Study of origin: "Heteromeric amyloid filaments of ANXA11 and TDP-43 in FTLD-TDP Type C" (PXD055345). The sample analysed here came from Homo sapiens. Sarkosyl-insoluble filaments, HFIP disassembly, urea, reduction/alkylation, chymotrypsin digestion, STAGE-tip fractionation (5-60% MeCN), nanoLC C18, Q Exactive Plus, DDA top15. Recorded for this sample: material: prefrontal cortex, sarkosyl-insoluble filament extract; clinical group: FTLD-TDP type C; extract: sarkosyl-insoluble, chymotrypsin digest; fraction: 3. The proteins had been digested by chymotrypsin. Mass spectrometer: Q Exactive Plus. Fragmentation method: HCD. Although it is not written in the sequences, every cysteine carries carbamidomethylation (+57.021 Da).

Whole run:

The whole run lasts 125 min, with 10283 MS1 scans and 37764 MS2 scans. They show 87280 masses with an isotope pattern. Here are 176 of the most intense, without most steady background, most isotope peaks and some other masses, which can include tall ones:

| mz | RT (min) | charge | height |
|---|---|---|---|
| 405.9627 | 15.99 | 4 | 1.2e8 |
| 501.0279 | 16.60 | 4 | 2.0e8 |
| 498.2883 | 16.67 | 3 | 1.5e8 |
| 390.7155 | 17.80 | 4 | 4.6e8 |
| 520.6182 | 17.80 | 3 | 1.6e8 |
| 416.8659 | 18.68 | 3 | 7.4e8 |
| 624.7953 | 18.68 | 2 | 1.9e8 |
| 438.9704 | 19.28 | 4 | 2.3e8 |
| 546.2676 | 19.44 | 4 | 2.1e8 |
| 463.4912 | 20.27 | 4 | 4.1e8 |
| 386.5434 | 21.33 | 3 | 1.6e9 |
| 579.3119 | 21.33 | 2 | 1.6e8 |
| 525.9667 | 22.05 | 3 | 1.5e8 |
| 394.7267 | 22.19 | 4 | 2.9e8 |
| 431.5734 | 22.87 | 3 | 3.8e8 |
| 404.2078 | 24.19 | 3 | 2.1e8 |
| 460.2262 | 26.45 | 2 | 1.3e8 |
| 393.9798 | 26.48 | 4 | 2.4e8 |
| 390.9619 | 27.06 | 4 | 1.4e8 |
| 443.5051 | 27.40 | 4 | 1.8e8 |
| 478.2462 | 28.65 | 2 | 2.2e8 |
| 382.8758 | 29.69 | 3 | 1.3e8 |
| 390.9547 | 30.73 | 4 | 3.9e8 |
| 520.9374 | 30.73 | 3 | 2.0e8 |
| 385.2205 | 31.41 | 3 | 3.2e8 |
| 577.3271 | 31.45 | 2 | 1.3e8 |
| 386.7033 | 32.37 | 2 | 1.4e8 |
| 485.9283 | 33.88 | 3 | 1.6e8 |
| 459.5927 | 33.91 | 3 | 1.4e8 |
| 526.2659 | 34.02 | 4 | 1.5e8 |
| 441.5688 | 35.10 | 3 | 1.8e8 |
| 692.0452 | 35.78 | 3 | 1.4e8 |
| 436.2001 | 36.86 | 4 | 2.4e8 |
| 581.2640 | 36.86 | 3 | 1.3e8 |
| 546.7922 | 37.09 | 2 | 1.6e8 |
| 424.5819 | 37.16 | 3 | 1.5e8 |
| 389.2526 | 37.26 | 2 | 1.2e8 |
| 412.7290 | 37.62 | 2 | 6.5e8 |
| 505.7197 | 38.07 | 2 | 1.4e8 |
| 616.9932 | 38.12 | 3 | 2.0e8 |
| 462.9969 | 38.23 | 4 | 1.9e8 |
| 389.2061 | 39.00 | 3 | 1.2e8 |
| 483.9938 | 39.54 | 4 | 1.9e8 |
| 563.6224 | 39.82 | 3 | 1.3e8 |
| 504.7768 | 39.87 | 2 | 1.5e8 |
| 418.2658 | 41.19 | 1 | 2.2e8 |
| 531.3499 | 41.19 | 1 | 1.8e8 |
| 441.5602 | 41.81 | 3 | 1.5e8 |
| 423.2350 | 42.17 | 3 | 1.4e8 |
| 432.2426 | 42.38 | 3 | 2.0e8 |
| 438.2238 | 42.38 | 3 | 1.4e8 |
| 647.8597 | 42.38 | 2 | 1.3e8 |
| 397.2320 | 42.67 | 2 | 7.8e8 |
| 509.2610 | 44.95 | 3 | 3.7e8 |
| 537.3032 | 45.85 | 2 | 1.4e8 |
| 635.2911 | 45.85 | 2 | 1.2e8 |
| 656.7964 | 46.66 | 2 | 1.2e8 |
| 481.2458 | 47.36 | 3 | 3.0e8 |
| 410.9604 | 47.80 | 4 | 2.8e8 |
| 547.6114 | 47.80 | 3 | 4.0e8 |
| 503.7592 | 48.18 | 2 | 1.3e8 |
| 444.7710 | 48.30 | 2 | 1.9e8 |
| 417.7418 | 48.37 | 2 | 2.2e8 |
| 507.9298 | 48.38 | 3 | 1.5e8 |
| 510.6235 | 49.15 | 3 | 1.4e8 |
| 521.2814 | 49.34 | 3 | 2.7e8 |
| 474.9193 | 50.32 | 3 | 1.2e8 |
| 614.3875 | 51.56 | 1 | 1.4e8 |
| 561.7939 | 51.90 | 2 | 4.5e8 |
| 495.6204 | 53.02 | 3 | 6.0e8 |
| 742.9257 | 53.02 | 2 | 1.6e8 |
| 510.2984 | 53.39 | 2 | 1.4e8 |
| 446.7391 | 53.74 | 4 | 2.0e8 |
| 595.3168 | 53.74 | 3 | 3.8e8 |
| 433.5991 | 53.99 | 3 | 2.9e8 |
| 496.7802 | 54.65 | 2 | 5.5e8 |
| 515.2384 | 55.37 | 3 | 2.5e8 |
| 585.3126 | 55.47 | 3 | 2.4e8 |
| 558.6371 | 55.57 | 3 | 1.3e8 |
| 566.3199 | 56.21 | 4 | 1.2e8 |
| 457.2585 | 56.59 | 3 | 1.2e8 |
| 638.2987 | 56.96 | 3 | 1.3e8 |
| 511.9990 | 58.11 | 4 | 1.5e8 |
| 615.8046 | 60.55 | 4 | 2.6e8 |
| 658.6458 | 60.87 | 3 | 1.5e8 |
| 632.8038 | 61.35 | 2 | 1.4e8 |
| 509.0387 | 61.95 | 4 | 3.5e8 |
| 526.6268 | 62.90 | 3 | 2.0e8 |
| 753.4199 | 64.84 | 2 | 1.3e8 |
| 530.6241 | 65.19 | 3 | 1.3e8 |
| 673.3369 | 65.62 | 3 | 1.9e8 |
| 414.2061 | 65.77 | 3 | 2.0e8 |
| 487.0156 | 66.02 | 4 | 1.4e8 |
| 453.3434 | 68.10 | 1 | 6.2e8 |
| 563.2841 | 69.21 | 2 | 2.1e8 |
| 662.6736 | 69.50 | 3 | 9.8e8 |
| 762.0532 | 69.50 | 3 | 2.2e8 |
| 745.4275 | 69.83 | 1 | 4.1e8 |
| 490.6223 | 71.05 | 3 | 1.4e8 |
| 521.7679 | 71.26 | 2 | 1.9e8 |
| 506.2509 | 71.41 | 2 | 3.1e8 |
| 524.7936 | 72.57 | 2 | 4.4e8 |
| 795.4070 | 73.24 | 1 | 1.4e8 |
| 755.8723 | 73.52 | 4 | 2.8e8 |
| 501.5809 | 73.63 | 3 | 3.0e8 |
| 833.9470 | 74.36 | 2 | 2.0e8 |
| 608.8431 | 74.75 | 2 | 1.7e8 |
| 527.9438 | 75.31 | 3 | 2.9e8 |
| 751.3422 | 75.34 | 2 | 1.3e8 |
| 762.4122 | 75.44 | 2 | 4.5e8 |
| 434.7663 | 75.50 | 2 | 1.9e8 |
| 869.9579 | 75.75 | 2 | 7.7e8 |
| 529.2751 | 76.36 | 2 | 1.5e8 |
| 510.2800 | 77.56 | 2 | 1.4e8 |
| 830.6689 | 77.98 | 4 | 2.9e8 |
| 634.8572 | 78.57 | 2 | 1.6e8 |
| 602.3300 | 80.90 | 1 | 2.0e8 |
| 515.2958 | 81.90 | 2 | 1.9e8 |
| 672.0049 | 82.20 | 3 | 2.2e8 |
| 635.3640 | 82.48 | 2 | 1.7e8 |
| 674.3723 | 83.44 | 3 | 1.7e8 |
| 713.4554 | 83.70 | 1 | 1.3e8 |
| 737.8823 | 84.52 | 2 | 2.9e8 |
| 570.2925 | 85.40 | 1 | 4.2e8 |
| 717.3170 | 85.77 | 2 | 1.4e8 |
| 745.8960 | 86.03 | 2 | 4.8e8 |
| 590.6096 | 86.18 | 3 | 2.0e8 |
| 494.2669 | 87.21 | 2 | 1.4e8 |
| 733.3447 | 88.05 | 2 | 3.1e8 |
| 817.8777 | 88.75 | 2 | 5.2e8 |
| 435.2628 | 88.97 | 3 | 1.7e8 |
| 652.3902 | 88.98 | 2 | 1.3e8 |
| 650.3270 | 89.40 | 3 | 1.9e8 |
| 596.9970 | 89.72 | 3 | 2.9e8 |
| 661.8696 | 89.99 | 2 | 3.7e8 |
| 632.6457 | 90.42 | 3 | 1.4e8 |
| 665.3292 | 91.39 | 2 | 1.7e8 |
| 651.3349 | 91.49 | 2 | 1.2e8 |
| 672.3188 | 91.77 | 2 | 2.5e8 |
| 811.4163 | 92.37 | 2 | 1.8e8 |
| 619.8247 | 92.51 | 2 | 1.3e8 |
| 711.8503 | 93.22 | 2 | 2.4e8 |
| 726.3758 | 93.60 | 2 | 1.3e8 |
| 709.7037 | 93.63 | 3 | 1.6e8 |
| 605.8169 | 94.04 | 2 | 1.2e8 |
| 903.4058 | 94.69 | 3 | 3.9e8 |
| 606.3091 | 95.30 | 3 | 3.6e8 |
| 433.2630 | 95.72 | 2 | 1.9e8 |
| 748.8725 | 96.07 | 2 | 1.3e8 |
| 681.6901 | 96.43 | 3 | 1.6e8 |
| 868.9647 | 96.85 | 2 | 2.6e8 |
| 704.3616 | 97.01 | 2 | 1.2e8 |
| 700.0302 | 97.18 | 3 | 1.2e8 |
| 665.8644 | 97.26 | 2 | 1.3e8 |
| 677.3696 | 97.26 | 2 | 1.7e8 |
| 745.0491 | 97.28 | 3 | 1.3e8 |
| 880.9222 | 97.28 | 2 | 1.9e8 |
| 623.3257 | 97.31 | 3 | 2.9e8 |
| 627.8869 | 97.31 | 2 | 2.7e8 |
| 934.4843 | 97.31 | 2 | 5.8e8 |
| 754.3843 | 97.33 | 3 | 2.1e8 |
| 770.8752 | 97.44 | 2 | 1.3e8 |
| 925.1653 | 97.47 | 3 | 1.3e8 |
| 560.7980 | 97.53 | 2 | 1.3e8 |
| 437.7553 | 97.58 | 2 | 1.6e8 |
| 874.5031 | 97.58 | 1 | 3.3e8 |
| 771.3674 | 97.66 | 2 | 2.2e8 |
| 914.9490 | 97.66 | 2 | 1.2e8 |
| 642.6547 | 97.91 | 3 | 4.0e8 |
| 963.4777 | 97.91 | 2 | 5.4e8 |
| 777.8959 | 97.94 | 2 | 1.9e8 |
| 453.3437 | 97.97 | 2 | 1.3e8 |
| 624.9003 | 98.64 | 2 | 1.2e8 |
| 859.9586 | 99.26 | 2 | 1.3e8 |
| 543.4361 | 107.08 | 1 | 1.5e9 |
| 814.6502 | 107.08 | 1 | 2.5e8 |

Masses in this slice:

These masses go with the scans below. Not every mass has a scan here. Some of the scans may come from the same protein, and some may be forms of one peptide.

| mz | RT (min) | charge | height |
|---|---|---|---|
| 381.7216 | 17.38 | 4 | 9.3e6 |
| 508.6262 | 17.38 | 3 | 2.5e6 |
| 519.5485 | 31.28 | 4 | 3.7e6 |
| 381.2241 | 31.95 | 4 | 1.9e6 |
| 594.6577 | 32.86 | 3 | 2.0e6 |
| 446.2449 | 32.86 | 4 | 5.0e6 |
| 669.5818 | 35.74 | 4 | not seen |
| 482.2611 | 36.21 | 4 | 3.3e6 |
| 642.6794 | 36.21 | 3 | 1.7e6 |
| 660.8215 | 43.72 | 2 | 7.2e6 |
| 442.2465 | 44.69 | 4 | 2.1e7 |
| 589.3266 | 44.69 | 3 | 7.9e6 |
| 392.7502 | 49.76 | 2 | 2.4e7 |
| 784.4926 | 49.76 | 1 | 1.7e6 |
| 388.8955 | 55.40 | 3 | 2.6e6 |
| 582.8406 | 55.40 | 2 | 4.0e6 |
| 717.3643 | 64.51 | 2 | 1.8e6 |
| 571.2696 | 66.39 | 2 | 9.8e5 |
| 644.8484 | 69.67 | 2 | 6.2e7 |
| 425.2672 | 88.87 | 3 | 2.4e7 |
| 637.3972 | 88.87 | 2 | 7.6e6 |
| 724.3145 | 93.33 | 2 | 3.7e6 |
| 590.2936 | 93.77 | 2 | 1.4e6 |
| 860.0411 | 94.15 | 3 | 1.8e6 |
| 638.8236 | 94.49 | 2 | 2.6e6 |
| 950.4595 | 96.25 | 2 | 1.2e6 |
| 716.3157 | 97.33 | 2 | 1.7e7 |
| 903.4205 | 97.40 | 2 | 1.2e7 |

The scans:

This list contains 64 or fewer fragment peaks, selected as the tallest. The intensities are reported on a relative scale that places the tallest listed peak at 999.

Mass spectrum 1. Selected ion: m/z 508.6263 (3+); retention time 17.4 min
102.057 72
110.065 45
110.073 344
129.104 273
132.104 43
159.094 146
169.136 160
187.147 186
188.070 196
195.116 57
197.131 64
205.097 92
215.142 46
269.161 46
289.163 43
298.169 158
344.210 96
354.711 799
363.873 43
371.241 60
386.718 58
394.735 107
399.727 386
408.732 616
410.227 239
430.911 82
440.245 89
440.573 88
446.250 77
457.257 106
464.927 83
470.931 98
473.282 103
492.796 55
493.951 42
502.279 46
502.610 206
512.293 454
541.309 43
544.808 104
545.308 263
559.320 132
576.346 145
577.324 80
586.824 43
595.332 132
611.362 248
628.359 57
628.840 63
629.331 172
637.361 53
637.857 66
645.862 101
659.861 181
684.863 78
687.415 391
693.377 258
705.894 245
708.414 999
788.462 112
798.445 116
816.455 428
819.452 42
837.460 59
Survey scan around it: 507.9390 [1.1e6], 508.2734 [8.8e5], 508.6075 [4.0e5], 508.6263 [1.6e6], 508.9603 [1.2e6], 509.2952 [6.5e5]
Marked peaks: y_1 +L (132.104) | y_2 +H (269.161) | y_4 +SR (512.293) | y_5 +V (611.362) | y_6 +P (708.414) | y_6^2 (354.711) | y_7 +E (837.460) | y_10^2 +TSK (577.324) | b_2 +TL (215.142) | b_3 +R (371.241) | b_5 +TS (559.320) | b_6 +K (687.415) | b_6^2 (344.210) | b_7 +E (816.455) | b_7^2 (408.732) | b_8^2 +P (457.257) | b_11^2 +VSR (628.359) | y_7-H2O (819.452) | y_7-H2O^2 (410.227) | b_2-H2O (197.131) | b_5-H2O (541.309) | b_7-H2O (798.445) | b_7-H2O^2 (399.727) | a_2 (187.147) | a_7 (788.462) | int. RTSK (473.282) | H immonium (110.073)
Likeliest peptide: TLRTSKEPVSRHL
Reliability: 0.99
Could also be: nothing close

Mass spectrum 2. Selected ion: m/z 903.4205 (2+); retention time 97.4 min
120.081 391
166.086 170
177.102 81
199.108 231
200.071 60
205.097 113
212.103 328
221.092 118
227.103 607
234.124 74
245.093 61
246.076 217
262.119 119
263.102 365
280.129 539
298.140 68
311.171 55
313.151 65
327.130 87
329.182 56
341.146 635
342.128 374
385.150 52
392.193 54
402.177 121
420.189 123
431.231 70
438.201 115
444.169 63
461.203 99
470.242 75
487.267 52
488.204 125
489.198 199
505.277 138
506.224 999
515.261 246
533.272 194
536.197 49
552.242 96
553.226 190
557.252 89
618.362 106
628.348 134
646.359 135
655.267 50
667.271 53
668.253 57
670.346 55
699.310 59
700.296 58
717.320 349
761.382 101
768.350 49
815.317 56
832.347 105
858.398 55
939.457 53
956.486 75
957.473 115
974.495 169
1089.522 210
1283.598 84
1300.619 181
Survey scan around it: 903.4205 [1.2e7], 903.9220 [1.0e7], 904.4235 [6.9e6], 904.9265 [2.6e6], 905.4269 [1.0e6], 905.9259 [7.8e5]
Marked peaks: y_1 +F (166.086) | y_2 +N (280.129) | y_4 +PE (506.224) | y_6 +PN (717.320) | y_7 +D (832.347) | b_2 +GF (205.097) | b_3 +G (262.119) | b_5 +SA (420.189) | b_6 +L (533.272) | b_7 +L (646.359) | b_8 +D (761.382) | b_10 +NV (974.495) | b_11 +D (1089.522) | b_13 +PN (1300.619) | y_2-NH3 (263.102) | y_4-NH3 (489.198) | y_6-H2O (699.310) | y_6-NH3 (700.296) | y_7-NH3 (815.317) | b_5-H2O (402.177) | b_6-H2O (515.261) | b_7-H2O (628.348) | b_9-NH3 (858.398) | b_10-H2O (956.486) | b_10-NH3 (957.473) | b_13-NH3 (1283.598) | a_2 (177.102) | a_3 (234.124) | a_5 (392.193) | a_6 (505.277) | a_7 (618.362) | int. PE-CO (199.108) | int. PN (212.103) | int. PE (227.103) | int. DPN (327.130) | int. GSAL (329.182) | int. NPE (341.146) | int. PNPE (438.201) | int. DNVD (444.169) | int. PNPEN (552.242) | F immonium (120.081)
Likeliest peptide: GFGSALLDNVDPNPENF
Reliability: 0.99
Could also be: nothing close

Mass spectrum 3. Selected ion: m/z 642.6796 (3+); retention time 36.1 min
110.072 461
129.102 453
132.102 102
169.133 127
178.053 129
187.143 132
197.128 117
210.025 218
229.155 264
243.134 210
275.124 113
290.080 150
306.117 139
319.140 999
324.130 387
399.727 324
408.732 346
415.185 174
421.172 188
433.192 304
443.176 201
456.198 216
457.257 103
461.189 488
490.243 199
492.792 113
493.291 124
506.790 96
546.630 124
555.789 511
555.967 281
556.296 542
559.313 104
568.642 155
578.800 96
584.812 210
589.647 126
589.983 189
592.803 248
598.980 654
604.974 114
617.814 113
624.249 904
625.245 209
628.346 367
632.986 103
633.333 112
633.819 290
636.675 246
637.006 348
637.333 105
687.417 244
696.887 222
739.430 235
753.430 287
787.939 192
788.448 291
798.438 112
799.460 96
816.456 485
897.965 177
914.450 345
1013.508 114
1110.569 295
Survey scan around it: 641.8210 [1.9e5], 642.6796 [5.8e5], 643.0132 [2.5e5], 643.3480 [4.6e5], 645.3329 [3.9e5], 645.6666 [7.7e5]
Relative to scan 1, this peptide measures about 402.16 Da heavier. The peaks in common include that scan's b_5, b_6, b_7, b_7^2, b_8^2 and y_1. Shifted by that mass, divided by the ion's charge: that scan's y_4 to 914.450 (y_7 here), y_5 to 1013.508 (y_8 here), y_6 to 1110.569 (y_9 here), y_6^2 to 555.789 (y_9^2 here).
Marked peaks: y_1 +L (132.102) | y_3 +CE (421.172) | y_7 (914.450) | y_8 +V (1013.508) | y_9 +P (1110.569) | y_9^2 (555.789) | b_5 (559.313) | b_6 +K (687.417) | b_7 +E (816.456) | b_7^2 (408.732) | b_8^2 +P (457.257) | b_9^2 +V (506.790) | b_12^2 +SRH (696.887) | b_13^2 +L (753.430) | b_15^2 +CE (897.965) | y_2-H2O (243.134) | b_2-H2O (197.128) | b_7-H2O (798.438) | b_7-H2O^2 (399.727) | a_2 (187.143) | precursor-H2O^3 (636.675) | precursor-NH3^3 (637.006) | H immonium (110.072) | y_9^2 M+1 (556.296)
Likeliest peptide: TLRTSKEPVSRHLCEL
Reliability: 0.99
Could also be: nothing close

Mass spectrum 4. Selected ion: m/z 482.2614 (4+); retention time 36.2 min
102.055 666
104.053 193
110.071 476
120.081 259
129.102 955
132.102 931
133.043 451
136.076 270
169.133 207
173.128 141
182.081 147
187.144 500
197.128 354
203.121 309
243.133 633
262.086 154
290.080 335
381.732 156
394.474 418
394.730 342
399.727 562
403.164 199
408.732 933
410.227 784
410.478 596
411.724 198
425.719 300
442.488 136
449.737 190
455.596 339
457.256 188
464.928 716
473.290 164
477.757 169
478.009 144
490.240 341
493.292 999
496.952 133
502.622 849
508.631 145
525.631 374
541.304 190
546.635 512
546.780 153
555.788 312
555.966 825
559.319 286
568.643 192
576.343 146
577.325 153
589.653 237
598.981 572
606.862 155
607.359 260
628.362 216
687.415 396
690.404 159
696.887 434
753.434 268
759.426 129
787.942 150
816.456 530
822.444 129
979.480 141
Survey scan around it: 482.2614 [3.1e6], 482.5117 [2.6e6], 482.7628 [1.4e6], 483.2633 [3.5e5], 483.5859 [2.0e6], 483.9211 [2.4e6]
The same neutral mass as scan 3, at another charge and at about the same time. Shared peaks include that scan's b_6, b_7, b_7^2, b_8^2, b_12^2, b_13^2, y_1 and y_9^2.
Marked peaks: y_1 +L (132.102) | y_9^2 (555.788) | b_5 (559.319) | b_6 +K (687.415) | b_7 +E (816.456) | b_7^2 (408.732) | b_8^2 +P (457.256) | b_11^2 +VSR (628.362) | b_12^2 +H (696.887) | b_12^3 (464.928) | b_13^2 +L (753.434) | b_13^3 (502.622) | b_14^3 +C (555.966) | b_15^3 +E (598.981) | y_2-H2O (243.133) | y_3-H2O (403.164) | y_9-H2O^2 (546.780) | b_2-H2O (197.128) | b_5-H2O (541.304) | b_7-H2O^2 (399.727) | a_2 (187.144) | precursor-H2O^4 (477.757) | precursor-NH3^4 (478.009) | int. CE-CO (262.086) | int. CE (290.080) | int. PVSRHL (690.404) | E immonium (102.055) | H immonium (110.071) | C(cam) immonium (133.043)
Likeliest peptide: TLRTSKEPVSRHLCEL
Reliability: 0.99
Could also be: nothing close

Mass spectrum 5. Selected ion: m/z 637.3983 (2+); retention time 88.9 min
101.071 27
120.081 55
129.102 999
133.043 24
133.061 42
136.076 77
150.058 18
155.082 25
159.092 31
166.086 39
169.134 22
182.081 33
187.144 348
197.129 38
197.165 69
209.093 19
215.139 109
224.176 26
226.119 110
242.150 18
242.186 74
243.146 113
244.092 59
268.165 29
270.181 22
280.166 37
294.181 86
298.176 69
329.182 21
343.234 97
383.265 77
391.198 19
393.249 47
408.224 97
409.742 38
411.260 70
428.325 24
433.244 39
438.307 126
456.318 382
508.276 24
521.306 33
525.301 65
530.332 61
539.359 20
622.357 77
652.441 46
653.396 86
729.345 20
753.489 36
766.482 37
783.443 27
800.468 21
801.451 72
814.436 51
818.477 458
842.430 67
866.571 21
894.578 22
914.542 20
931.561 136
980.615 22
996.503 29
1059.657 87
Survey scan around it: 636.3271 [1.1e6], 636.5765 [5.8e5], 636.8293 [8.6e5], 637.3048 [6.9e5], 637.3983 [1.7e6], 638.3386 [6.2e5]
Marked peaks: y_1 +F (166.086) | y_2 +K (294.181) | y_3 +N (408.224) | y_4 +I (521.306) | y_5 +T (622.357) | y_7 +PV (818.477) | y_7^2 (409.742) | y_8 +L (931.561) | y_9 +K (1059.657) | y_9^2 (530.332) | b_2 +TL (215.139) | b_3 +K (343.234) | b_4 +L (456.318) | b_6 +PV (652.441) | b_7 +T (753.489) | b_8 +I (866.571) | b_9 +N (980.615) | y_3-NH3 (391.198) | y_7-H2O (800.468) | y_7-NH3 (801.451) | y_8-NH3 (914.542) | b_2-H2O (197.129) | b_4-H2O (438.307) | a_2 (187.144) | a_4 (428.325) | int. LK (242.186) | int. NK (243.146) | int. PVT-H2O (280.166) | int. PVT (298.176) | int. TIN (329.182) | int. LPVT (411.260) | int. PVTIN (525.301) | int. PVTINK (653.396) | F immonium (120.081)
Likeliest peptide: TLKLPVTINKF
Reliability: 0.99
Could also be: nothing close

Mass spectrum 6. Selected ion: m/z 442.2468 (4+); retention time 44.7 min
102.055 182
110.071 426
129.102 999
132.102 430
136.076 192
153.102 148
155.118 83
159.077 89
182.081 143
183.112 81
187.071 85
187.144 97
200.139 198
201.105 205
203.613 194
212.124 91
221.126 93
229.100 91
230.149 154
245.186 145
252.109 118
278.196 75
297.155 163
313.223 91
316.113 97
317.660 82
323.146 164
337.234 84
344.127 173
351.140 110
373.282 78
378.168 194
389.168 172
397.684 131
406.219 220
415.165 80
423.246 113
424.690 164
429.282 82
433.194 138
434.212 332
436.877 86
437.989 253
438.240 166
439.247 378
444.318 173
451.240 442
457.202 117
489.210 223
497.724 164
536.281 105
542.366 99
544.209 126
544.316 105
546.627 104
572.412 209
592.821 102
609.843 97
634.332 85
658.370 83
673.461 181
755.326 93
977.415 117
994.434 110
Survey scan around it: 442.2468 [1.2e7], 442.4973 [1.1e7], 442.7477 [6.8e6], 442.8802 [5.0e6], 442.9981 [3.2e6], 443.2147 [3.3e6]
Marked peaks: y_1 +L (132.102) | y_2 +L (245.186) | y_3 +K (373.282) | y_3^2 (187.144) | y_4 +A (444.318) | y_5 +K (572.412) | y_6 +T (673.461) | y_6^2 (337.234) | y_10^2 (544.316) | y_11^2 +M (609.843) | y_12^2 +P (658.370) | y_12^3 (439.247) | y_15^3 +ANH (546.627) | b_2 +KA (200.139) | b_4 +NH (451.240) | b_7^2 +PMD (397.684) | b_9 +AE (994.434) | b_9^2 (497.724) | y_5-NH3^2 (278.196) | b_2-NH3 (183.112) | b_3-NH3 (297.155) | b_4-NH3 (434.212) | b_7-NH3^2 (389.168) | b_8-NH3^2 (424.690) | b_9-NH3 (977.415) | b_9-NH3^2 (489.210) | a_4 (423.246) | precursor-NH3^4 (437.989) | int. DA-CO (159.077) | int. DA (187.071) | int. PM-CO (201.105) | int. PM (229.100) | int. TK (230.149) | int. NH (252.109) | int. AKL (313.223) | int. DAE (316.113) | int. ANH (323.146) | int. PMD (344.127) | int. PMDA (415.165) | int. TKAK (429.282) | int. PMDAE (544.209) | E immonium (102.055) | H immonium (110.071) | precursor-NH3^4 M+1 (438.240)
Likeliest peptide: KANHPMDAEVTKAKLL
Reliability: 0.99
Could also be: nothing close

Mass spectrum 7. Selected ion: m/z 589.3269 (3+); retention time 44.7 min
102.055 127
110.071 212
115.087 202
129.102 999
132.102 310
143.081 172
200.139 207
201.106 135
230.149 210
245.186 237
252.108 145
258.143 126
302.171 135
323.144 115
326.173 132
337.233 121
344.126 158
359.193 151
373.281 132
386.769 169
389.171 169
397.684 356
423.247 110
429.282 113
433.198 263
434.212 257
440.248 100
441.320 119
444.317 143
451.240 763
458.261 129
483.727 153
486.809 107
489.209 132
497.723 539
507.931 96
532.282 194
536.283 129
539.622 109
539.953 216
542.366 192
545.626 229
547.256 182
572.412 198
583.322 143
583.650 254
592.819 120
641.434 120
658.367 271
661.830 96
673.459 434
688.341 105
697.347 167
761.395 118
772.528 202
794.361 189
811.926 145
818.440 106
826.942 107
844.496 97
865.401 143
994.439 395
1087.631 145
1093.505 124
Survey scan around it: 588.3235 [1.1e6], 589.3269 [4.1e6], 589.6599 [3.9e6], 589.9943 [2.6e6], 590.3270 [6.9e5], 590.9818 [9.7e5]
Same neutral mass as scan 6, at another charge and at about the same time. The peaks in common include scan 6's y_1, y_2, y_3, y_4, y_5, y_6, y_6^2 and y_12^2.
Marked peaks: y_1 +L (132.102) | y_2 +L (245.186) | y_3 +K (373.281) | y_4 +A (444.317) | y_5 +K (572.412) | y_6 +T (673.459) | y_6^2 (337.233) | y_7 +V (772.528) | y_7^2 (386.769) | y_9^2 +AE (486.809) | y_10 +D (1087.631) | y_12^2 +PM (658.367) | b_2 +KA (200.139) | b_4 +NH (451.240) | b_7 +PMD (794.361) | b_7^2 (397.684) | b_8 +A (865.401) | b_8^2 (433.198) | b_9 +E (994.439) | b_9^2 (497.723) | b_10 +V (1093.505) | b_10^2 (547.256) | b_12^2 +TK (661.830) | b_13^2 +A (697.347) | b_14^2 +K (761.395) | b_4-NH3 (434.212) | b_7-NH3^2 (389.171) | b_9-NH3^2 (489.209) | b_13-H2O^2 (688.341) | a_4 (423.247) | precursor-H2O^3 (583.322) | precursor-NH3^3 (583.650) | int. TK (230.149) | int. NH (252.108) | int. ANH (323.144) | int. PMD (344.126) | int. TKAK (429.282) | int. KAKL (441.320) | int. EVTK (458.261) | E immonium (102.055) | H immonium (110.071)
Likeliest peptide: KANHPMDAEVTKAKLL
Reliability: 0.99
Could also be: nothing close

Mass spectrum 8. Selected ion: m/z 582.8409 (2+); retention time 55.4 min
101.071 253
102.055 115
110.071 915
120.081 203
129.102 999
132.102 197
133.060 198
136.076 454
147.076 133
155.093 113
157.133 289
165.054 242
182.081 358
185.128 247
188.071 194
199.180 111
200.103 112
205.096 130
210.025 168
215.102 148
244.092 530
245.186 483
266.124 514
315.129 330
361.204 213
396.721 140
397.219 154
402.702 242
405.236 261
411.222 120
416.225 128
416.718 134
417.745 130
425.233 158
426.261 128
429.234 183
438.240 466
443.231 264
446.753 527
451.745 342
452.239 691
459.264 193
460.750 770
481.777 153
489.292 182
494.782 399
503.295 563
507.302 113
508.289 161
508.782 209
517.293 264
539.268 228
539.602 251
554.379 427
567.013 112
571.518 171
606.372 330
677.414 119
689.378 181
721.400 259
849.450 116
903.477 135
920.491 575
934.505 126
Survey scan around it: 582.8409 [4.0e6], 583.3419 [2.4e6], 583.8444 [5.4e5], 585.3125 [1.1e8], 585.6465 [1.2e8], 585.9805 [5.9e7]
Marked peaks: y_1 +L (132.102) | y_2 +L (245.186) | b_2 +HQ (266.124) | b_4 +KL (507.302) | b_5 +V (606.372) | b_6 +D (721.400) | b_6^2 (361.204) | b_7 +Q (849.450) | b_7^2 (425.233) | b_8 +A (920.491) | b_8^2 (460.750) | b_9^2 +L (517.293) | b_4-H2O (489.292) | b_7-H2O^2 (416.225) | b_7-NH3^2 (416.718) | b_8-H2O^2 (451.745) | b_8-NH3^2 (452.239) | b_9-H2O^2 (508.289) | b_9-NH3^2 (508.782) | int. DQA (315.129) | Q immonium (101.071) | H immonium (110.071)
Likeliest peptide: HQKLVDQALL
Reliability: 0.99
Could also be: nothing close

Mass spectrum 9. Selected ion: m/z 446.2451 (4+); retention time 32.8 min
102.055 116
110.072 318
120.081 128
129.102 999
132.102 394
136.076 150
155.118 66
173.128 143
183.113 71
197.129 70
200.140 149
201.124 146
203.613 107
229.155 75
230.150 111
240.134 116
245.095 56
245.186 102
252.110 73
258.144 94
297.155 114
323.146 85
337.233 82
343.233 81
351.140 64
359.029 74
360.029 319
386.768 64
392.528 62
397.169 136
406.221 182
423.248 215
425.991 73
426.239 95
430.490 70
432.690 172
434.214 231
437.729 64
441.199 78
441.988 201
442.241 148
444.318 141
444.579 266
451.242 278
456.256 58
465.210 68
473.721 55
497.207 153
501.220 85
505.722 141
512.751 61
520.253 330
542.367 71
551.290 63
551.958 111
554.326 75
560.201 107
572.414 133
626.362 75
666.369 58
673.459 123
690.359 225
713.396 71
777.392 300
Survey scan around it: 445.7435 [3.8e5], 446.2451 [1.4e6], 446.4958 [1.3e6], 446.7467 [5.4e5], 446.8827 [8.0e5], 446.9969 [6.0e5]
Relative to scan 7, the neutral mass is about 15.99 Da heavier. Recurring here: scan 7's b_4, y_1, y_2, y_4, y_5, y_6, y_6^2 and y_7^2. Shifted by that mass, divided by the ion's charge: that scan's b_8^2 to 441.199, b_9^2 to 505.722, y_12^2 to 666.369.
Marked peaks: y_1 +L (132.102) | y_2 +L (245.186) | y_4 +AK (444.318) | y_5 +K (572.414) | y_6 +T (673.459) | y_6^2 (337.233) | y_7^2 +V (386.768) | y_12^2 (666.369) | y_12^3 (444.579) | y_15^3 +ANH (551.958) | b_2 +KA (200.140) | b_4 +NH (451.242) | b_8^2 (441.199) | b_9^2 +E (505.722) | b_2-NH3 (183.113) | b_3-NH3 (297.155) | b_4-NH3 (434.214) | b_7-NH3^2 (397.169) | b_8-NH3^2 (432.690) | b_9-NH3^2 (497.207) | a_4 (423.248) | precursor-NH3^4 (441.988) | int. ANH (323.146) | int. PM(+15.99)DAE (560.201) | E immonium (102.055) | H immonium (110.072) | precursor-NH3^4 M+1 (442.241)
Likeliest peptide: KANHPM(+15.99)DAEVTKAKLL
Reliability: 0.99
Could also be: nothing close

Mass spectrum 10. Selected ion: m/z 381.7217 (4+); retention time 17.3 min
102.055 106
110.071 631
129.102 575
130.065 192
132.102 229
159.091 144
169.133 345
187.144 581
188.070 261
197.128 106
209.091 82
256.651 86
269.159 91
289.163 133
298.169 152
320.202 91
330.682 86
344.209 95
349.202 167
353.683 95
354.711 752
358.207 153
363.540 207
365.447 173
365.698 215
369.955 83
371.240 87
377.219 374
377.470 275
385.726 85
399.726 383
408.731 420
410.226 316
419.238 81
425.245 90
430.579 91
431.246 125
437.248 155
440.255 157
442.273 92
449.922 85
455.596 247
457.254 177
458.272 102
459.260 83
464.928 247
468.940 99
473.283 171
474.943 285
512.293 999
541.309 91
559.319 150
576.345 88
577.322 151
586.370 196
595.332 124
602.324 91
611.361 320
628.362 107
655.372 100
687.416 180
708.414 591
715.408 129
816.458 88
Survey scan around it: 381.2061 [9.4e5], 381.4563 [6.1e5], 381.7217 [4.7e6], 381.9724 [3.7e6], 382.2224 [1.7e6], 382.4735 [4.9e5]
Same neutral mass as scan 1, at another charge and at about the same time. The peaks in common include scan 1's b_11^2, y_1, y_2, y_4, y_5, y_6, y_6^2 and y_10^2.
Marked peaks: y_1 +L (132.102) | y_2 +H (269.159) | y_4 +SR (512.293) | y_4^2 (256.651) | y_5 +V (611.361) | y_6 +P (708.414) | y_6^2 (354.711) | y_7^2 +E (419.238) | y_10^2 +TSK (577.322) | y_10^4 (289.163) | y_11^2 +R (655.372) | y_11^3 (437.248) | y_12^3 +L (474.943) | b_3 +TLR (371.240) | b_5 +TS (559.319) | b_6 +K (687.416) | b_6^2 (344.209) | b_7 +E (816.458) | b_7^2 (408.731) | b_8^2 +P (457.254) | b_11^2 +VSR (628.362) | b_12^3 +H (464.928) | y_7-H2O^2 (410.226) | b_2-H2O (197.128) | b_5-H2O (541.309) | b_7-H2O^2 (399.726) | a_2 (187.144) | precursor-H2O^4 (377.219) | precursor-NH3^4 (377.470) | int. LRTS (458.272) | int. RTSK (473.283) | E immonium (102.055) | H immonium (110.071)
Likeliest peptide: TLRTSKEPVSRHL
Reliability: 0.99
Could also be: nothing close

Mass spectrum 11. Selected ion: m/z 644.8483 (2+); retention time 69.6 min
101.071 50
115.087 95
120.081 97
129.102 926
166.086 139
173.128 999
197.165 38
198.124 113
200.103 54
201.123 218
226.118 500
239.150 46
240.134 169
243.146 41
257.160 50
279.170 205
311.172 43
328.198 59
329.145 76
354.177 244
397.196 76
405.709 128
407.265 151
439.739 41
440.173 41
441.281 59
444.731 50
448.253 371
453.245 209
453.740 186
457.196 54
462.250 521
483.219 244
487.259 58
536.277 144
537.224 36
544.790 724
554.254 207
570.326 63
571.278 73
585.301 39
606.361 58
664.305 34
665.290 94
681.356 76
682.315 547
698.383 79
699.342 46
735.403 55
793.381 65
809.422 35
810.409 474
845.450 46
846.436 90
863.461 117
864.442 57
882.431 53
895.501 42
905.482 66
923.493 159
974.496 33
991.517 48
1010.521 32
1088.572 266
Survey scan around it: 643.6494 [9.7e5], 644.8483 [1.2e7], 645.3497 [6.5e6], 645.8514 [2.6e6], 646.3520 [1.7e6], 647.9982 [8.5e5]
Marked peaks: y_1 +F (166.086) | y_2 +I (279.170) | y_3 +K (407.265) | y_5 +AQ (606.361) | y_6 +E (735.403) | y_7 +Q (863.461) | y_8 +Q (991.517) | y_9 +P (1088.572) | y_9^2 (544.790) | b_2 +SL (201.123) | b_8 (882.431) | b_9 +K (1010.521) | y_7-H2O (845.450) | y_7-NH3 (846.436) | y_8-NH3 (974.496) | y_8-H2O^2 (487.259) | b_5-H2O (536.277) | a_2 (173.128) | int. AQK (328.198) | int. QEA (329.145) | int. PQQ (354.177) | int. AQKI (441.281) | int. PQQE (483.219) | int. PQQEA (554.254) | int. PQQEAQ (682.315) | Q immonium (101.071) | F immonium (120.081)
Likeliest peptide: SLPQQEAQKIF
Reliability: 0.99
Could also be: nothing close

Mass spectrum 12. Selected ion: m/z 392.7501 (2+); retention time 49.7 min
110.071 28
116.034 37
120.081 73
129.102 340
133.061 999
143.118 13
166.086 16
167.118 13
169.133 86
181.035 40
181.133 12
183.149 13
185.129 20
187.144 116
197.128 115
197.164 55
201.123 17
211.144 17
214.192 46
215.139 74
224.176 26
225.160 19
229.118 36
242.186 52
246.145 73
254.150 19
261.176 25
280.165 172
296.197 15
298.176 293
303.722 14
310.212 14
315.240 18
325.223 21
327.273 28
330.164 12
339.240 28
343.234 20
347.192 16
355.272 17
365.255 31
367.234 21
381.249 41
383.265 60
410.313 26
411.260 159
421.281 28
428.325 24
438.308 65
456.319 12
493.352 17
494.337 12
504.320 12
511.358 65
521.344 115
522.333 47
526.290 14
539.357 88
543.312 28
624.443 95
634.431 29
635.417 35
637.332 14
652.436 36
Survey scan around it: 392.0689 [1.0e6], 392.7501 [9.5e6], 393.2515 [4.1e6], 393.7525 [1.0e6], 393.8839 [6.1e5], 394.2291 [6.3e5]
Marked peaks: y_1 +N (133.061) | y_2 +I (246.145) | y_3 +T (347.192) | y_5 +PV (543.312) | b_2 +KL (242.186) | b_3 +P (339.240) | b_4 +V (438.308) | b_5 +T (539.357) | b_6 +I (652.436) | y_1-NH3 (116.034) | y_2-NH3 (229.118) | y_3-NH3 (330.164) | y_5-NH3 (526.290) | b_2-H2O (224.176) | b_2-NH3 (225.160) | b_4-NH3 (421.281) | b_4-NH3^2 (211.144) | b_5-H2O (521.344) | b_5-NH3 (522.333) | b_5-H2O^2 (261.176) | b_6-H2O (634.431) | b_6-NH3 (635.417) | a_2 (214.192) | a_4 (410.313) | a_5 (511.358) | a_6 (624.443) | int. PV-CO (169.133) | int. TI-CO (187.144) | int. PV (197.128) | int. VT (201.123) | int. TI (215.139) | int. PVT-H2O (280.165) | int. PVT (298.176) | int. LPV (310.212) | int. LPVT (411.260)
Likeliest peptide: KLPVTIN
Reliability: 0.99
Could also be: nothing close

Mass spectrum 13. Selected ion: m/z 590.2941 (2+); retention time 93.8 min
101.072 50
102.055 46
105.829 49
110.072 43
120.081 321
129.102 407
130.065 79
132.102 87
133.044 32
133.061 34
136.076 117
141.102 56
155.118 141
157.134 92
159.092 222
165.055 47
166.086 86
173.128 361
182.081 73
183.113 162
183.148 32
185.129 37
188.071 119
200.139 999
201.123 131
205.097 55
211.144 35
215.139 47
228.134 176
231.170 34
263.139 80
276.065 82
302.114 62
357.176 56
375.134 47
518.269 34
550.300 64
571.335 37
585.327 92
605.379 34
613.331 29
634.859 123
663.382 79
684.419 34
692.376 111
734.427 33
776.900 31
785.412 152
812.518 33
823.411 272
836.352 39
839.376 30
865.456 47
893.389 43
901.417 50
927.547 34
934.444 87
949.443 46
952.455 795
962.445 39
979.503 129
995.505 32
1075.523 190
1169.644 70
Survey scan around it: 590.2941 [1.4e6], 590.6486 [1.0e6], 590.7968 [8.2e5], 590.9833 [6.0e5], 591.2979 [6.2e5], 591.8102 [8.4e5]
Marked peaks: y_1 +L (132.102) | y_4 +RDF (550.300) | y_5 +L (663.382) | y_6 +C (823.411) | y_7 +E (952.455) | b_2 +NI (228.134) | b_3 +E (357.176) | b_7 (901.417) | y_7-H2O (934.444) | a_2 (200.139) | E immonium (102.055) | F immonium (120.081) | C(cam) immonium (133.044)
Likeliest peptide: NIECLRDFL
Reliability: 0.99
Could also be: nothing close

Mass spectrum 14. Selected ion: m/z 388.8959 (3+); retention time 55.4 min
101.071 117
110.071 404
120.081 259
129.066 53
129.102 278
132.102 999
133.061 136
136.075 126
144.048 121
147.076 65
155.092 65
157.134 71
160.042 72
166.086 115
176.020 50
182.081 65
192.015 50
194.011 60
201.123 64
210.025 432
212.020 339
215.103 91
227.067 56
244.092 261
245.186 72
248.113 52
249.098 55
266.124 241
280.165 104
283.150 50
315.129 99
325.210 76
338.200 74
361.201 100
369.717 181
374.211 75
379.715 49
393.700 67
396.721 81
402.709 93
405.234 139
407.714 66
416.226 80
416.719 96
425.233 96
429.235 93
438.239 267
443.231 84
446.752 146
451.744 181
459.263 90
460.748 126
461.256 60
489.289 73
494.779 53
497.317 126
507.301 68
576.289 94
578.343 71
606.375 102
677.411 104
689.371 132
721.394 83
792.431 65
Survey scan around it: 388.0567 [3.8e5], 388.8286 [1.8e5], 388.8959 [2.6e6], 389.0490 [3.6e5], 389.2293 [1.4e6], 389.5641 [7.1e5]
Same neutral mass as scan 8, at another charge and at about the same time. Recurring here: scan 8's b_4, b_5, b_6, b_6^2, b_7^2, b_8^2, y_1 and y_2.
Marked peaks: y_1 +L (132.102) | y_2 +L (245.186) | b_2 +HQ (266.124) | b_4 +KL (507.301) | b_5 +V (606.375) | b_6 +D (721.394) | b_6^2 (361.201) | b_7^2 +Q (425.233) | b_8^2 +A (460.748) | b_2-H2O (248.113) | b_2-NH3 (249.098) | b_4-H2O (489.289) | b_7-H2O^2 (416.226) | b_7-NH3^2 (416.719) | b_8-H2O^2 (451.744) | int. DQA (315.129) | Q immonium (101.071) | H immonium (110.071)
Likeliest peptide: HQKLVDQALL
Reliability: 0.99
Could also be: nothing close

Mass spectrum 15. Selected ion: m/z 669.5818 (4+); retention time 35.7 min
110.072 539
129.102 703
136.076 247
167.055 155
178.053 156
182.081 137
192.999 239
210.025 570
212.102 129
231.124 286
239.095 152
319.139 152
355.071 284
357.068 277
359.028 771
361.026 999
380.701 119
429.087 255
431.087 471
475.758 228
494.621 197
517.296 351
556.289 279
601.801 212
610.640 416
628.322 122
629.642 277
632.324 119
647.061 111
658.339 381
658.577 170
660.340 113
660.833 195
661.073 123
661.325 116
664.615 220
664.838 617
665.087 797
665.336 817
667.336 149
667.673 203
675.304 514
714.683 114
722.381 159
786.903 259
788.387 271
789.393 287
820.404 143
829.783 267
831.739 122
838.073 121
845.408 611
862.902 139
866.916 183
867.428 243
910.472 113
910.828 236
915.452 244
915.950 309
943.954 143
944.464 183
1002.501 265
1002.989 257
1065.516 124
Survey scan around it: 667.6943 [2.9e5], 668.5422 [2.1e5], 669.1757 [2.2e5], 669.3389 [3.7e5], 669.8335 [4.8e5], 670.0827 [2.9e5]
Marked peaks: y_1 +Y (182.081) | y_7^2 (475.758) | y_8 +D (1065.516) | y_9^2 +H (601.801) | y_10^2 +I (658.339) | y_11^2 +K (722.381) | y_12^2 +E (786.903) | y_13^2 +C (866.916) | y_14^2 +P (915.452) | y_14^3 (610.640) | y_15^2 +G (943.954) | y_15^3 (629.642) | y_16^3 +L (667.336) | y_20^3 (820.404) | b_6 (675.304) | b_7 +L (788.387) | b_8 +G (845.408) | b_15^2 (862.902) | b_21^3 (831.739) | precursor-H2O^4 (664.838) | H immonium (110.072) | Y immonium (136.076) | precursor-H2O^4 M+1 (665.087) | precursor-H2O^4 M+2 (665.336) | y_16^3 M+1 (667.673) | b_7 M+1 (789.393) | y_14^2 M+1 (915.950) | y_15^2 M+1 (944.464)
Likeliest peptide: TNTRSDLGPCEKIHDENLRKQY as its M+1 isotope
Reliability: 0.99
Could also be: nothing close

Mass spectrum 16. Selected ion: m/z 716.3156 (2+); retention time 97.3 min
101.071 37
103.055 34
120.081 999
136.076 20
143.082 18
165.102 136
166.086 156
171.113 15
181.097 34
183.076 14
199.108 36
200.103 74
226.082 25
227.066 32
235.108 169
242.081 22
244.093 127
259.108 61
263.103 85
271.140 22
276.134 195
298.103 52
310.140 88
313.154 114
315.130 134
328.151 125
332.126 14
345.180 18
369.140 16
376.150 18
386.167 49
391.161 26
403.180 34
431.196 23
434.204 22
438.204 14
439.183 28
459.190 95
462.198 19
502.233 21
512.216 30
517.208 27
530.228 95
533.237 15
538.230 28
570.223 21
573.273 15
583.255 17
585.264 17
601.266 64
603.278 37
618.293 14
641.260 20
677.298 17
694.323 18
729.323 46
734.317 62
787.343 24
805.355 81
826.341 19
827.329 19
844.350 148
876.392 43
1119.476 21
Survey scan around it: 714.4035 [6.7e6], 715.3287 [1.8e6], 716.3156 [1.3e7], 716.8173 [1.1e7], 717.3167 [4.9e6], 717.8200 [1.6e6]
Marked peaks: y_1 +F (166.086) | y_2 +F (313.154) | b_2 +FQ (276.134) | b_5 +PTE (603.278) | b_6 +M (734.317) | b_7 +A (805.355) | b_8 +A (876.392) | b_10 +QD (1119.476) | y_4-H2O (538.230) | b_2-NH3 (259.108) | b_5-H2O (585.264) | b_7-H2O (787.343) | int. AA (143.082) | int. PT-CO (171.113) | int. PT-H2O (181.097) | int. PT (199.108) | int. AQ (200.103) | int. DF-CO (235.108) | int. QD (244.093) | int. DF (263.103) | int. AAQ (271.140) | int. PTE-H2O (310.140) | int. AQD (315.130) | int. PTE (328.151) | int. EMA (332.126) | int. AAQD (386.167) | int. QDF (391.161) | int. PTEM (459.190) | int. AQDF (462.198) | int. PTEMA (530.228) | int. PTEMAA (601.266) | Q immonium (101.071) | F immonium (120.081)
Likeliest peptide: FQPTEMAAQDFF
Reliability: 0.99
Could also be: nothing close

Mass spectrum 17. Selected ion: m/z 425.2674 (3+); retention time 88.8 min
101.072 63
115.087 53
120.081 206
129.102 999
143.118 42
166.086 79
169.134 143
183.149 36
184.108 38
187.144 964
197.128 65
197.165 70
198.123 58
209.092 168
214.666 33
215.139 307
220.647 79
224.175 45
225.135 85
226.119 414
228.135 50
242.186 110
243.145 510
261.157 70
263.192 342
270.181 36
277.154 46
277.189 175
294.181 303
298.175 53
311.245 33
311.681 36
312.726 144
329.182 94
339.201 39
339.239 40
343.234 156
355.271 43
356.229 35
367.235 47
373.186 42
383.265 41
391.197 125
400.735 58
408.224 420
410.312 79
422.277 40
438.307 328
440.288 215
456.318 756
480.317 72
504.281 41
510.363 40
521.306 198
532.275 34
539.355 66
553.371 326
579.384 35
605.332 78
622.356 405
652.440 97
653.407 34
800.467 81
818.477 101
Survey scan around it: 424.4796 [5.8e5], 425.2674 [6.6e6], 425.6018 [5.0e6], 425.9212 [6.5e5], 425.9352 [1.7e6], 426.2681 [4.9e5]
The same neutral mass as scan 5, in a different charge state and at about the same time. The peaks in common include scan 5's b_4, b_6, y_1, y_2, y_3, y_4, y_5 and y_7.
Marked peaks: y_1 +F (166.086) | y_2 +K (294.181) | y_3 +N (408.224) | y_4 +I (521.306) | y_4^2 (261.157) | y_5 +T (622.356) | y_5^2 (311.681) | y_7 +PV (818.477) | b_2 +TL (215.139) | b_3 +K (343.234) | b_4 +L (456.318) | b_5 +P (553.371) | b_5^2 (277.189) | b_6 +V (652.440) | y_2-NH3 (277.154) | y_3-NH3 (391.197) | y_4-NH3 (504.281) | y_5-NH3 (605.332) | y_7-H2O (800.467) | y_7-H2O^2 (400.735) | b_2-H2O (197.128) | b_4-H2O (438.307) | a_2 (187.144) | int. IN (228.135) | int. LK (242.186) | int. NK (243.145) | int. PVT (298.175) | int. TIN (329.182) | int. KLP (339.239) | int. LKL (355.271) | int. INK (356.229) | F immonium (120.081)
Likeliest peptide: TLKLPVTINKF
Reliability: 0.99
Could also be: nothing close

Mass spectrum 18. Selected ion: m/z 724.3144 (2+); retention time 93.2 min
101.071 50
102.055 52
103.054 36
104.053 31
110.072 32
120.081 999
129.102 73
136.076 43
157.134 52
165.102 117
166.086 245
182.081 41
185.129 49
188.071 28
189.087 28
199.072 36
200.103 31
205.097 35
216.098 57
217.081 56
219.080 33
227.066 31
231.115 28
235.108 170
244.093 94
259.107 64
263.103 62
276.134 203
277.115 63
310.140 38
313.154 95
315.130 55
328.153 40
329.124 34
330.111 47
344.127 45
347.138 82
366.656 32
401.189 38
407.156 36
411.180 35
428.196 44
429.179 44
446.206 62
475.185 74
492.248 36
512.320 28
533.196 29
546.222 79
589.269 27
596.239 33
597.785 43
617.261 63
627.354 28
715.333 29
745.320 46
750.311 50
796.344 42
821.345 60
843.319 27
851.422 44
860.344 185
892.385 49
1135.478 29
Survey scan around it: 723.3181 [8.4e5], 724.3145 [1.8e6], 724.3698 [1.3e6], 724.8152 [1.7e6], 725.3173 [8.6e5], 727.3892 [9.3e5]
Against scan 16, the neutral mass is about 16.00 Da heavier. Shared peaks include scan 16's b_2, y_1 and y_2. Shifted by that mass: that scan's b_6 to 750.311, b_7 to 821.345, b_8 to 892.385, b_10 to 1135.478.
Marked peaks: y_1 +F (166.086) | y_2 +F (313.154) | b_2 +FQ (276.134) | b_6 (750.311) | b_7 +A (821.345) | b_8 +A (892.385) | b_10 +QD (1135.478) | b_2-NH3 (259.107) | int. PTE-H2O (310.140) | int. AQD (315.130) | int. PTE (328.153) | int. PTEM(+15.99) (475.185) | int. PTEM(+15.99)A (546.222) | int. PTEM(+15.99)AA (617.261) | Q immonium (101.071) | E immonium (102.055) | M immonium (104.053) | F immonium (120.081)
Likeliest peptide: FQPTEM(+15.99)AAQDFF
Reliability: 0.98
Could also be: nothing close

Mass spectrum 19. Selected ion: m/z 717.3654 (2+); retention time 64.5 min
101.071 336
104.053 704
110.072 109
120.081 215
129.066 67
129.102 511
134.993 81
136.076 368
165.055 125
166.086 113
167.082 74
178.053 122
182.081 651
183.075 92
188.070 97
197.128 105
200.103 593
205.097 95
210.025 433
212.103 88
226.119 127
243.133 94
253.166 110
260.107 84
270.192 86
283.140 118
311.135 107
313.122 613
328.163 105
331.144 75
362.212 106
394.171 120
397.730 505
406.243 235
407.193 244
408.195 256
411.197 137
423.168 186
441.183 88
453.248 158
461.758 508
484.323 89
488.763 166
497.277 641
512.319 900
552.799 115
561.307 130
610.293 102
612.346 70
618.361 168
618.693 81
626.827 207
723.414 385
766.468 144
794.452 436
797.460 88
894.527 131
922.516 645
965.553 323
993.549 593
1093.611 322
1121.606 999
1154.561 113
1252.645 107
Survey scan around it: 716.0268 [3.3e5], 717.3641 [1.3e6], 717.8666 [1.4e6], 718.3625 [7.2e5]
Marked peaks: y_1 +Y (182.081) | y_2 +M (313.122) | y_3 +Q (441.183) | b_2 +LR (270.192) | b_4 +LE (512.319) | b_6 +PN (723.414) | b_6^2 (362.212) | b_7 +A (794.452) | b_7^2 (397.730) | b_8 +Q (922.516) | b_8^2 (461.758) | b_9 +A (993.549) | b_9^2 (497.277) | b_10 +Q (1121.606) | b_10^2 (561.307) | b_11 +M (1252.645) | b_11^2 (626.827) | y_3-H2O (423.168) | b_2-NH3 (253.166) | b_8-NH3^2 (453.248) | b_9-NH3^2 (488.763) | b_10-NH3^2 (552.799) | a_4 (484.323) | a_9 (965.553) | a_10 (1093.611) | int. AQ (200.103) | int. PN (212.103) | int. LE (243.133) | int. QM (260.107) | int. PNA (283.140) | int. QAQ (328.163) | int. AQM (331.144) | int. PNAQ (411.197) | int. PNAQAQ (610.293) | Q immonium (101.071) | M immonium (104.053) | Y immonium (136.076)
Likeliest peptide: LRLEPNAQAQMY
Reliability: 0.99
Could also be: nothing close

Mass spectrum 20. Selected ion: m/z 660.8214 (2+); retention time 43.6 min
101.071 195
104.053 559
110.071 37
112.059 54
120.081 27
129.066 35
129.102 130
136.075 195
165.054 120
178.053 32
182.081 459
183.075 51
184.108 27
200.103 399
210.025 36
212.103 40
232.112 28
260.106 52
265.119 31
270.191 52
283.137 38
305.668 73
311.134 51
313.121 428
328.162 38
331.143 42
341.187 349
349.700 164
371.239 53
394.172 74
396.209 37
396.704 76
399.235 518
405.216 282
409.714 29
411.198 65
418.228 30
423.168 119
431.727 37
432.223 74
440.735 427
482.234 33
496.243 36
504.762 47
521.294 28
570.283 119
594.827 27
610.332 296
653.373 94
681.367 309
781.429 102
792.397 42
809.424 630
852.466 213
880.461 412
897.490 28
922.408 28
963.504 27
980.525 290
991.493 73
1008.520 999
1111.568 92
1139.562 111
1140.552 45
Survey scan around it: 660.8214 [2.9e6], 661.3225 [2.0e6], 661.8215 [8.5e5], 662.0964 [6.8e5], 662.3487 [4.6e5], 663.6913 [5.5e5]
Relative to scan 19, the neutral mass is about 113.09 Da lighter. Recurring here: scan 19's y_1 and y_2. Moved by the same mass, divided by the ion's charge: scan 19's b_4 to 399.235 (b_3 here), b_6 to 610.332 (b_5 here), b_6^2 to 305.668 (b_5^2 here), b_7 to 681.367 (b_6 here), b_7^2 to 341.187 (b_6^2 here).
Marked peaks: y_1 +Y (182.081) | y_2 +M (313.121) | y_8 (922.408) | b_2 +RL (270.191) | b_3 +E (399.235) | b_5 +PN (610.332) | b_5^2 (305.668) | b_6 +A (681.367) | b_6^2 (341.187) | b_7 +Q (809.424) | b_7^2 (405.216) | b_8 +A (880.461) | b_8^2 (440.735) | b_9 +Q (1008.520) | b_9^2 (504.762) | b_10 +M (1139.562) | b_10^2 (570.283) | y_3-H2O (423.168) | b_7-NH3 (792.397) | b_7-H2O^2 (396.209) | b_7-NH3^2 (396.704) | b_8-H2O^2 (431.727) | b_8-NH3^2 (432.223) | b_9-NH3 (991.493) | a_3 (371.239) | a_6 (653.373) | a_7 (781.429) | a_8 (852.466) | a_9 (980.525) | a_10 (1111.568) | int. PN-CO (184.108) | int. AQ (200.103) | int. PN (212.103) | int. QM-CO (232.112) | int. QM (260.106) | int. PNA (283.137) | int. QAQ (328.162) | int. AQM (331.143) | int. PNAQ (411.198) | int. PNAQA (482.234) | Q immonium (101.071) | M immonium (104.053) | Y immonium (136.075)
Likeliest peptide: RLEPNAQAQMY
Reliability: 0.99
Could also be: nothing close

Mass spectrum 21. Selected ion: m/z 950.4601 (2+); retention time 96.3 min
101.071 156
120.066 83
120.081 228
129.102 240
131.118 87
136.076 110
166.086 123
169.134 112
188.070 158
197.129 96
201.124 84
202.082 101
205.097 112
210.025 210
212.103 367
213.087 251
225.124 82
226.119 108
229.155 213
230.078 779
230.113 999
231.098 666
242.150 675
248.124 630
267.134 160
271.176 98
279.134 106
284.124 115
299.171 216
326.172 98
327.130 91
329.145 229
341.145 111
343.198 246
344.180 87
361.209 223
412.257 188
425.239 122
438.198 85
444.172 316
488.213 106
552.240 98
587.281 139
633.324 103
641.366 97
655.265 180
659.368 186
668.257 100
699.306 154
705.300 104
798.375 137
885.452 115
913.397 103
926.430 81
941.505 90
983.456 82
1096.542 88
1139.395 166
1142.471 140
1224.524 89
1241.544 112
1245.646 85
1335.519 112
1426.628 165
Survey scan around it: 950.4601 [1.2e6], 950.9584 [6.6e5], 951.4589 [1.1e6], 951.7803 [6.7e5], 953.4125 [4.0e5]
Marked peaks: y_1 +T (120.066) | y_2 +Q (248.124) | y_3 +I (361.209) | y_7 (659.368) | y_12 (1245.646) | b_2 +DN (230.078) | b_3 +V (329.145) | b_4 +D (444.172) | b_6 +PN (655.265) | b_10 (1142.471) | b_11 +V (1241.544) | b_14 +GAG (1426.628) | y_2-H2O (230.113) | y_2-NH3 (231.098) | y_3-H2O (343.198) | y_3-NH3 (344.180) | y_7-H2O (641.366) | b_11-NH3 (1224.524) | a_2 (202.082) | int. PN (212.103) | int. DP (213.087) | int. IQ (242.150) | int. GAGI (299.171) | int. DPN (327.130) | int. NPE (341.145) | int. GIIQ (412.257) | int. PNPE (438.198) | int. PENF (488.213) | int. PNPEN (552.240) | int. PENFV (587.281) | int. PNPENF (699.306) | Q immonium (101.071) | F immonium (120.081)
Likeliest peptide: DNVDPNPENFVGAGIIQT
Reliability: 0.99
Could also be: nothing close

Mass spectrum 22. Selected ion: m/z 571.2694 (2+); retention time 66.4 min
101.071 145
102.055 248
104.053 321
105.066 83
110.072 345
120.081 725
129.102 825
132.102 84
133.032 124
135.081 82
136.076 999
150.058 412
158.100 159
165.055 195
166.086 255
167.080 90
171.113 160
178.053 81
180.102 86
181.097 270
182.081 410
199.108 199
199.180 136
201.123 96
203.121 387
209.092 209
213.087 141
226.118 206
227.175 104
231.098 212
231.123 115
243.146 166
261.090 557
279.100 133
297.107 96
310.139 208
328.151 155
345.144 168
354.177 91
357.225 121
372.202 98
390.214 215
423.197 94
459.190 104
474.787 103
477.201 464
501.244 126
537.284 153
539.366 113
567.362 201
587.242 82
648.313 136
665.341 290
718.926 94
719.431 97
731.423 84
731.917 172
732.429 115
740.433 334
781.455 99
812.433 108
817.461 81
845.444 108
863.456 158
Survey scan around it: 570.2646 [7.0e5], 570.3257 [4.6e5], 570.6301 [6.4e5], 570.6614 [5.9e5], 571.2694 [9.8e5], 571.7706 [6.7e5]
Marked peaks: y_1 +M (150.058) | y_2 +E (279.100) | y_4 +PT (477.201) | b_2 +NK (243.146) | b_3 +F (390.214) | b_4 +F (537.284) | b_5 +Q (665.341) | y_2-H2O (261.090) | y_4-H2O (459.190) | b_2-NH3 (226.118) | b_3-H2O (372.202) | b_5-NH3 (648.313) | int. PTE-H2O (310.139) | int. PTE (328.151) | Q immonium (101.071) | E immonium (102.055) | M immonium (104.053) | F immonium (120.081)
Likeliest peptide: NKFFQPTEM
Reliability: 0.99
Could also be: nothing close

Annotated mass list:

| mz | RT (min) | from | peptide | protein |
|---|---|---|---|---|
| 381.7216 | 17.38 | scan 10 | TLRTSKEPVSRHL | AP2A1 |
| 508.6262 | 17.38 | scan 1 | TLRTSKEPVSRHL | AP2A1 |
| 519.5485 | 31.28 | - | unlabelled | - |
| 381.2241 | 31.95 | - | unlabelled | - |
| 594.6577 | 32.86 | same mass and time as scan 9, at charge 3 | KANHPM(+15.99)DAEVTKAKLL | AP2A1 |
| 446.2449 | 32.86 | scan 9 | KANHPM(+15.99)DAEVTKAKLL | AP2A1 |
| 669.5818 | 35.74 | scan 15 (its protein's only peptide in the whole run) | TNTRSDLGPCEKIHDENLRKQY as its M+1 isotope | LUC7L3 (rests on one peptide) |
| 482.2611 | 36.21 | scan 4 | TLRTSKEPVSRHLCEL | AP2A1 |
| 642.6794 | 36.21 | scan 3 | TLRTSKEPVSRHLCEL | AP2A1 |
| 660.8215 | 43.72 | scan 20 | RLEPNAQAQMY | AP2A1 |
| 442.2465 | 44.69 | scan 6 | KANHPMDAEVTKAKLL | AP2A1 |
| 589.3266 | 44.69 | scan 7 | KANHPMDAEVTKAKLL | AP2A1 |
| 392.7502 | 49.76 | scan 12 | KLPVTIN | AP2A1 |
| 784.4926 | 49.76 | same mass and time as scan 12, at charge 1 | KLPVTIN | AP2A1 |
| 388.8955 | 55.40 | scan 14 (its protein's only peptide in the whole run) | HQKLVDQALL | BIN1 (rests on one peptide) |
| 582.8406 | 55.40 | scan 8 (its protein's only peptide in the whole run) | HQKLVDQALL | BIN1 (rests on one peptide) |
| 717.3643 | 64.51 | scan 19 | LRLEPNAQAQMY | AP2A1 |
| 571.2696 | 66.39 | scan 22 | NKFFQPTEM | AP2A1 (or a close relative) |
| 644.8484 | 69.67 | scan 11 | SLPQQEAQKIF | AP2A1 |
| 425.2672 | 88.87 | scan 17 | TLKLPVTINKF | AP2A1 |
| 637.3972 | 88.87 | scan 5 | TLKLPVTINKF | AP2A1 |
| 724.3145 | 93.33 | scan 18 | FQPTEM(+15.99)AAQDFF | AP2A1 |
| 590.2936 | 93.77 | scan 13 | NIECLRDFL | AP2A1 |
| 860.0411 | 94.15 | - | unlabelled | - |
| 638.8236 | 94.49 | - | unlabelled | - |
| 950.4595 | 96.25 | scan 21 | DNVDPNPENFVGAGIIQT | AP2A1 |
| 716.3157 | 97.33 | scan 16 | FQPTEMAAQDFF | AP2A1 |
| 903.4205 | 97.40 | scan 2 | GFGSALLDNVDPNPENF | AP2A1 |

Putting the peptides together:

- Scans 1, 2, 3, 4, 5, 6, 7, 9, 10, 11, 12, 13, 16, 17, 18, 19, 20, 21 and 22: 13 peptides of AP-2 complex subunit alpha-1 (AP2A1, O95782). These scans cover residues 827-835, 854-876, 883-934, 943-954 and 957-972 of its 977 residues. 1 of the peptides could also come from a close relative.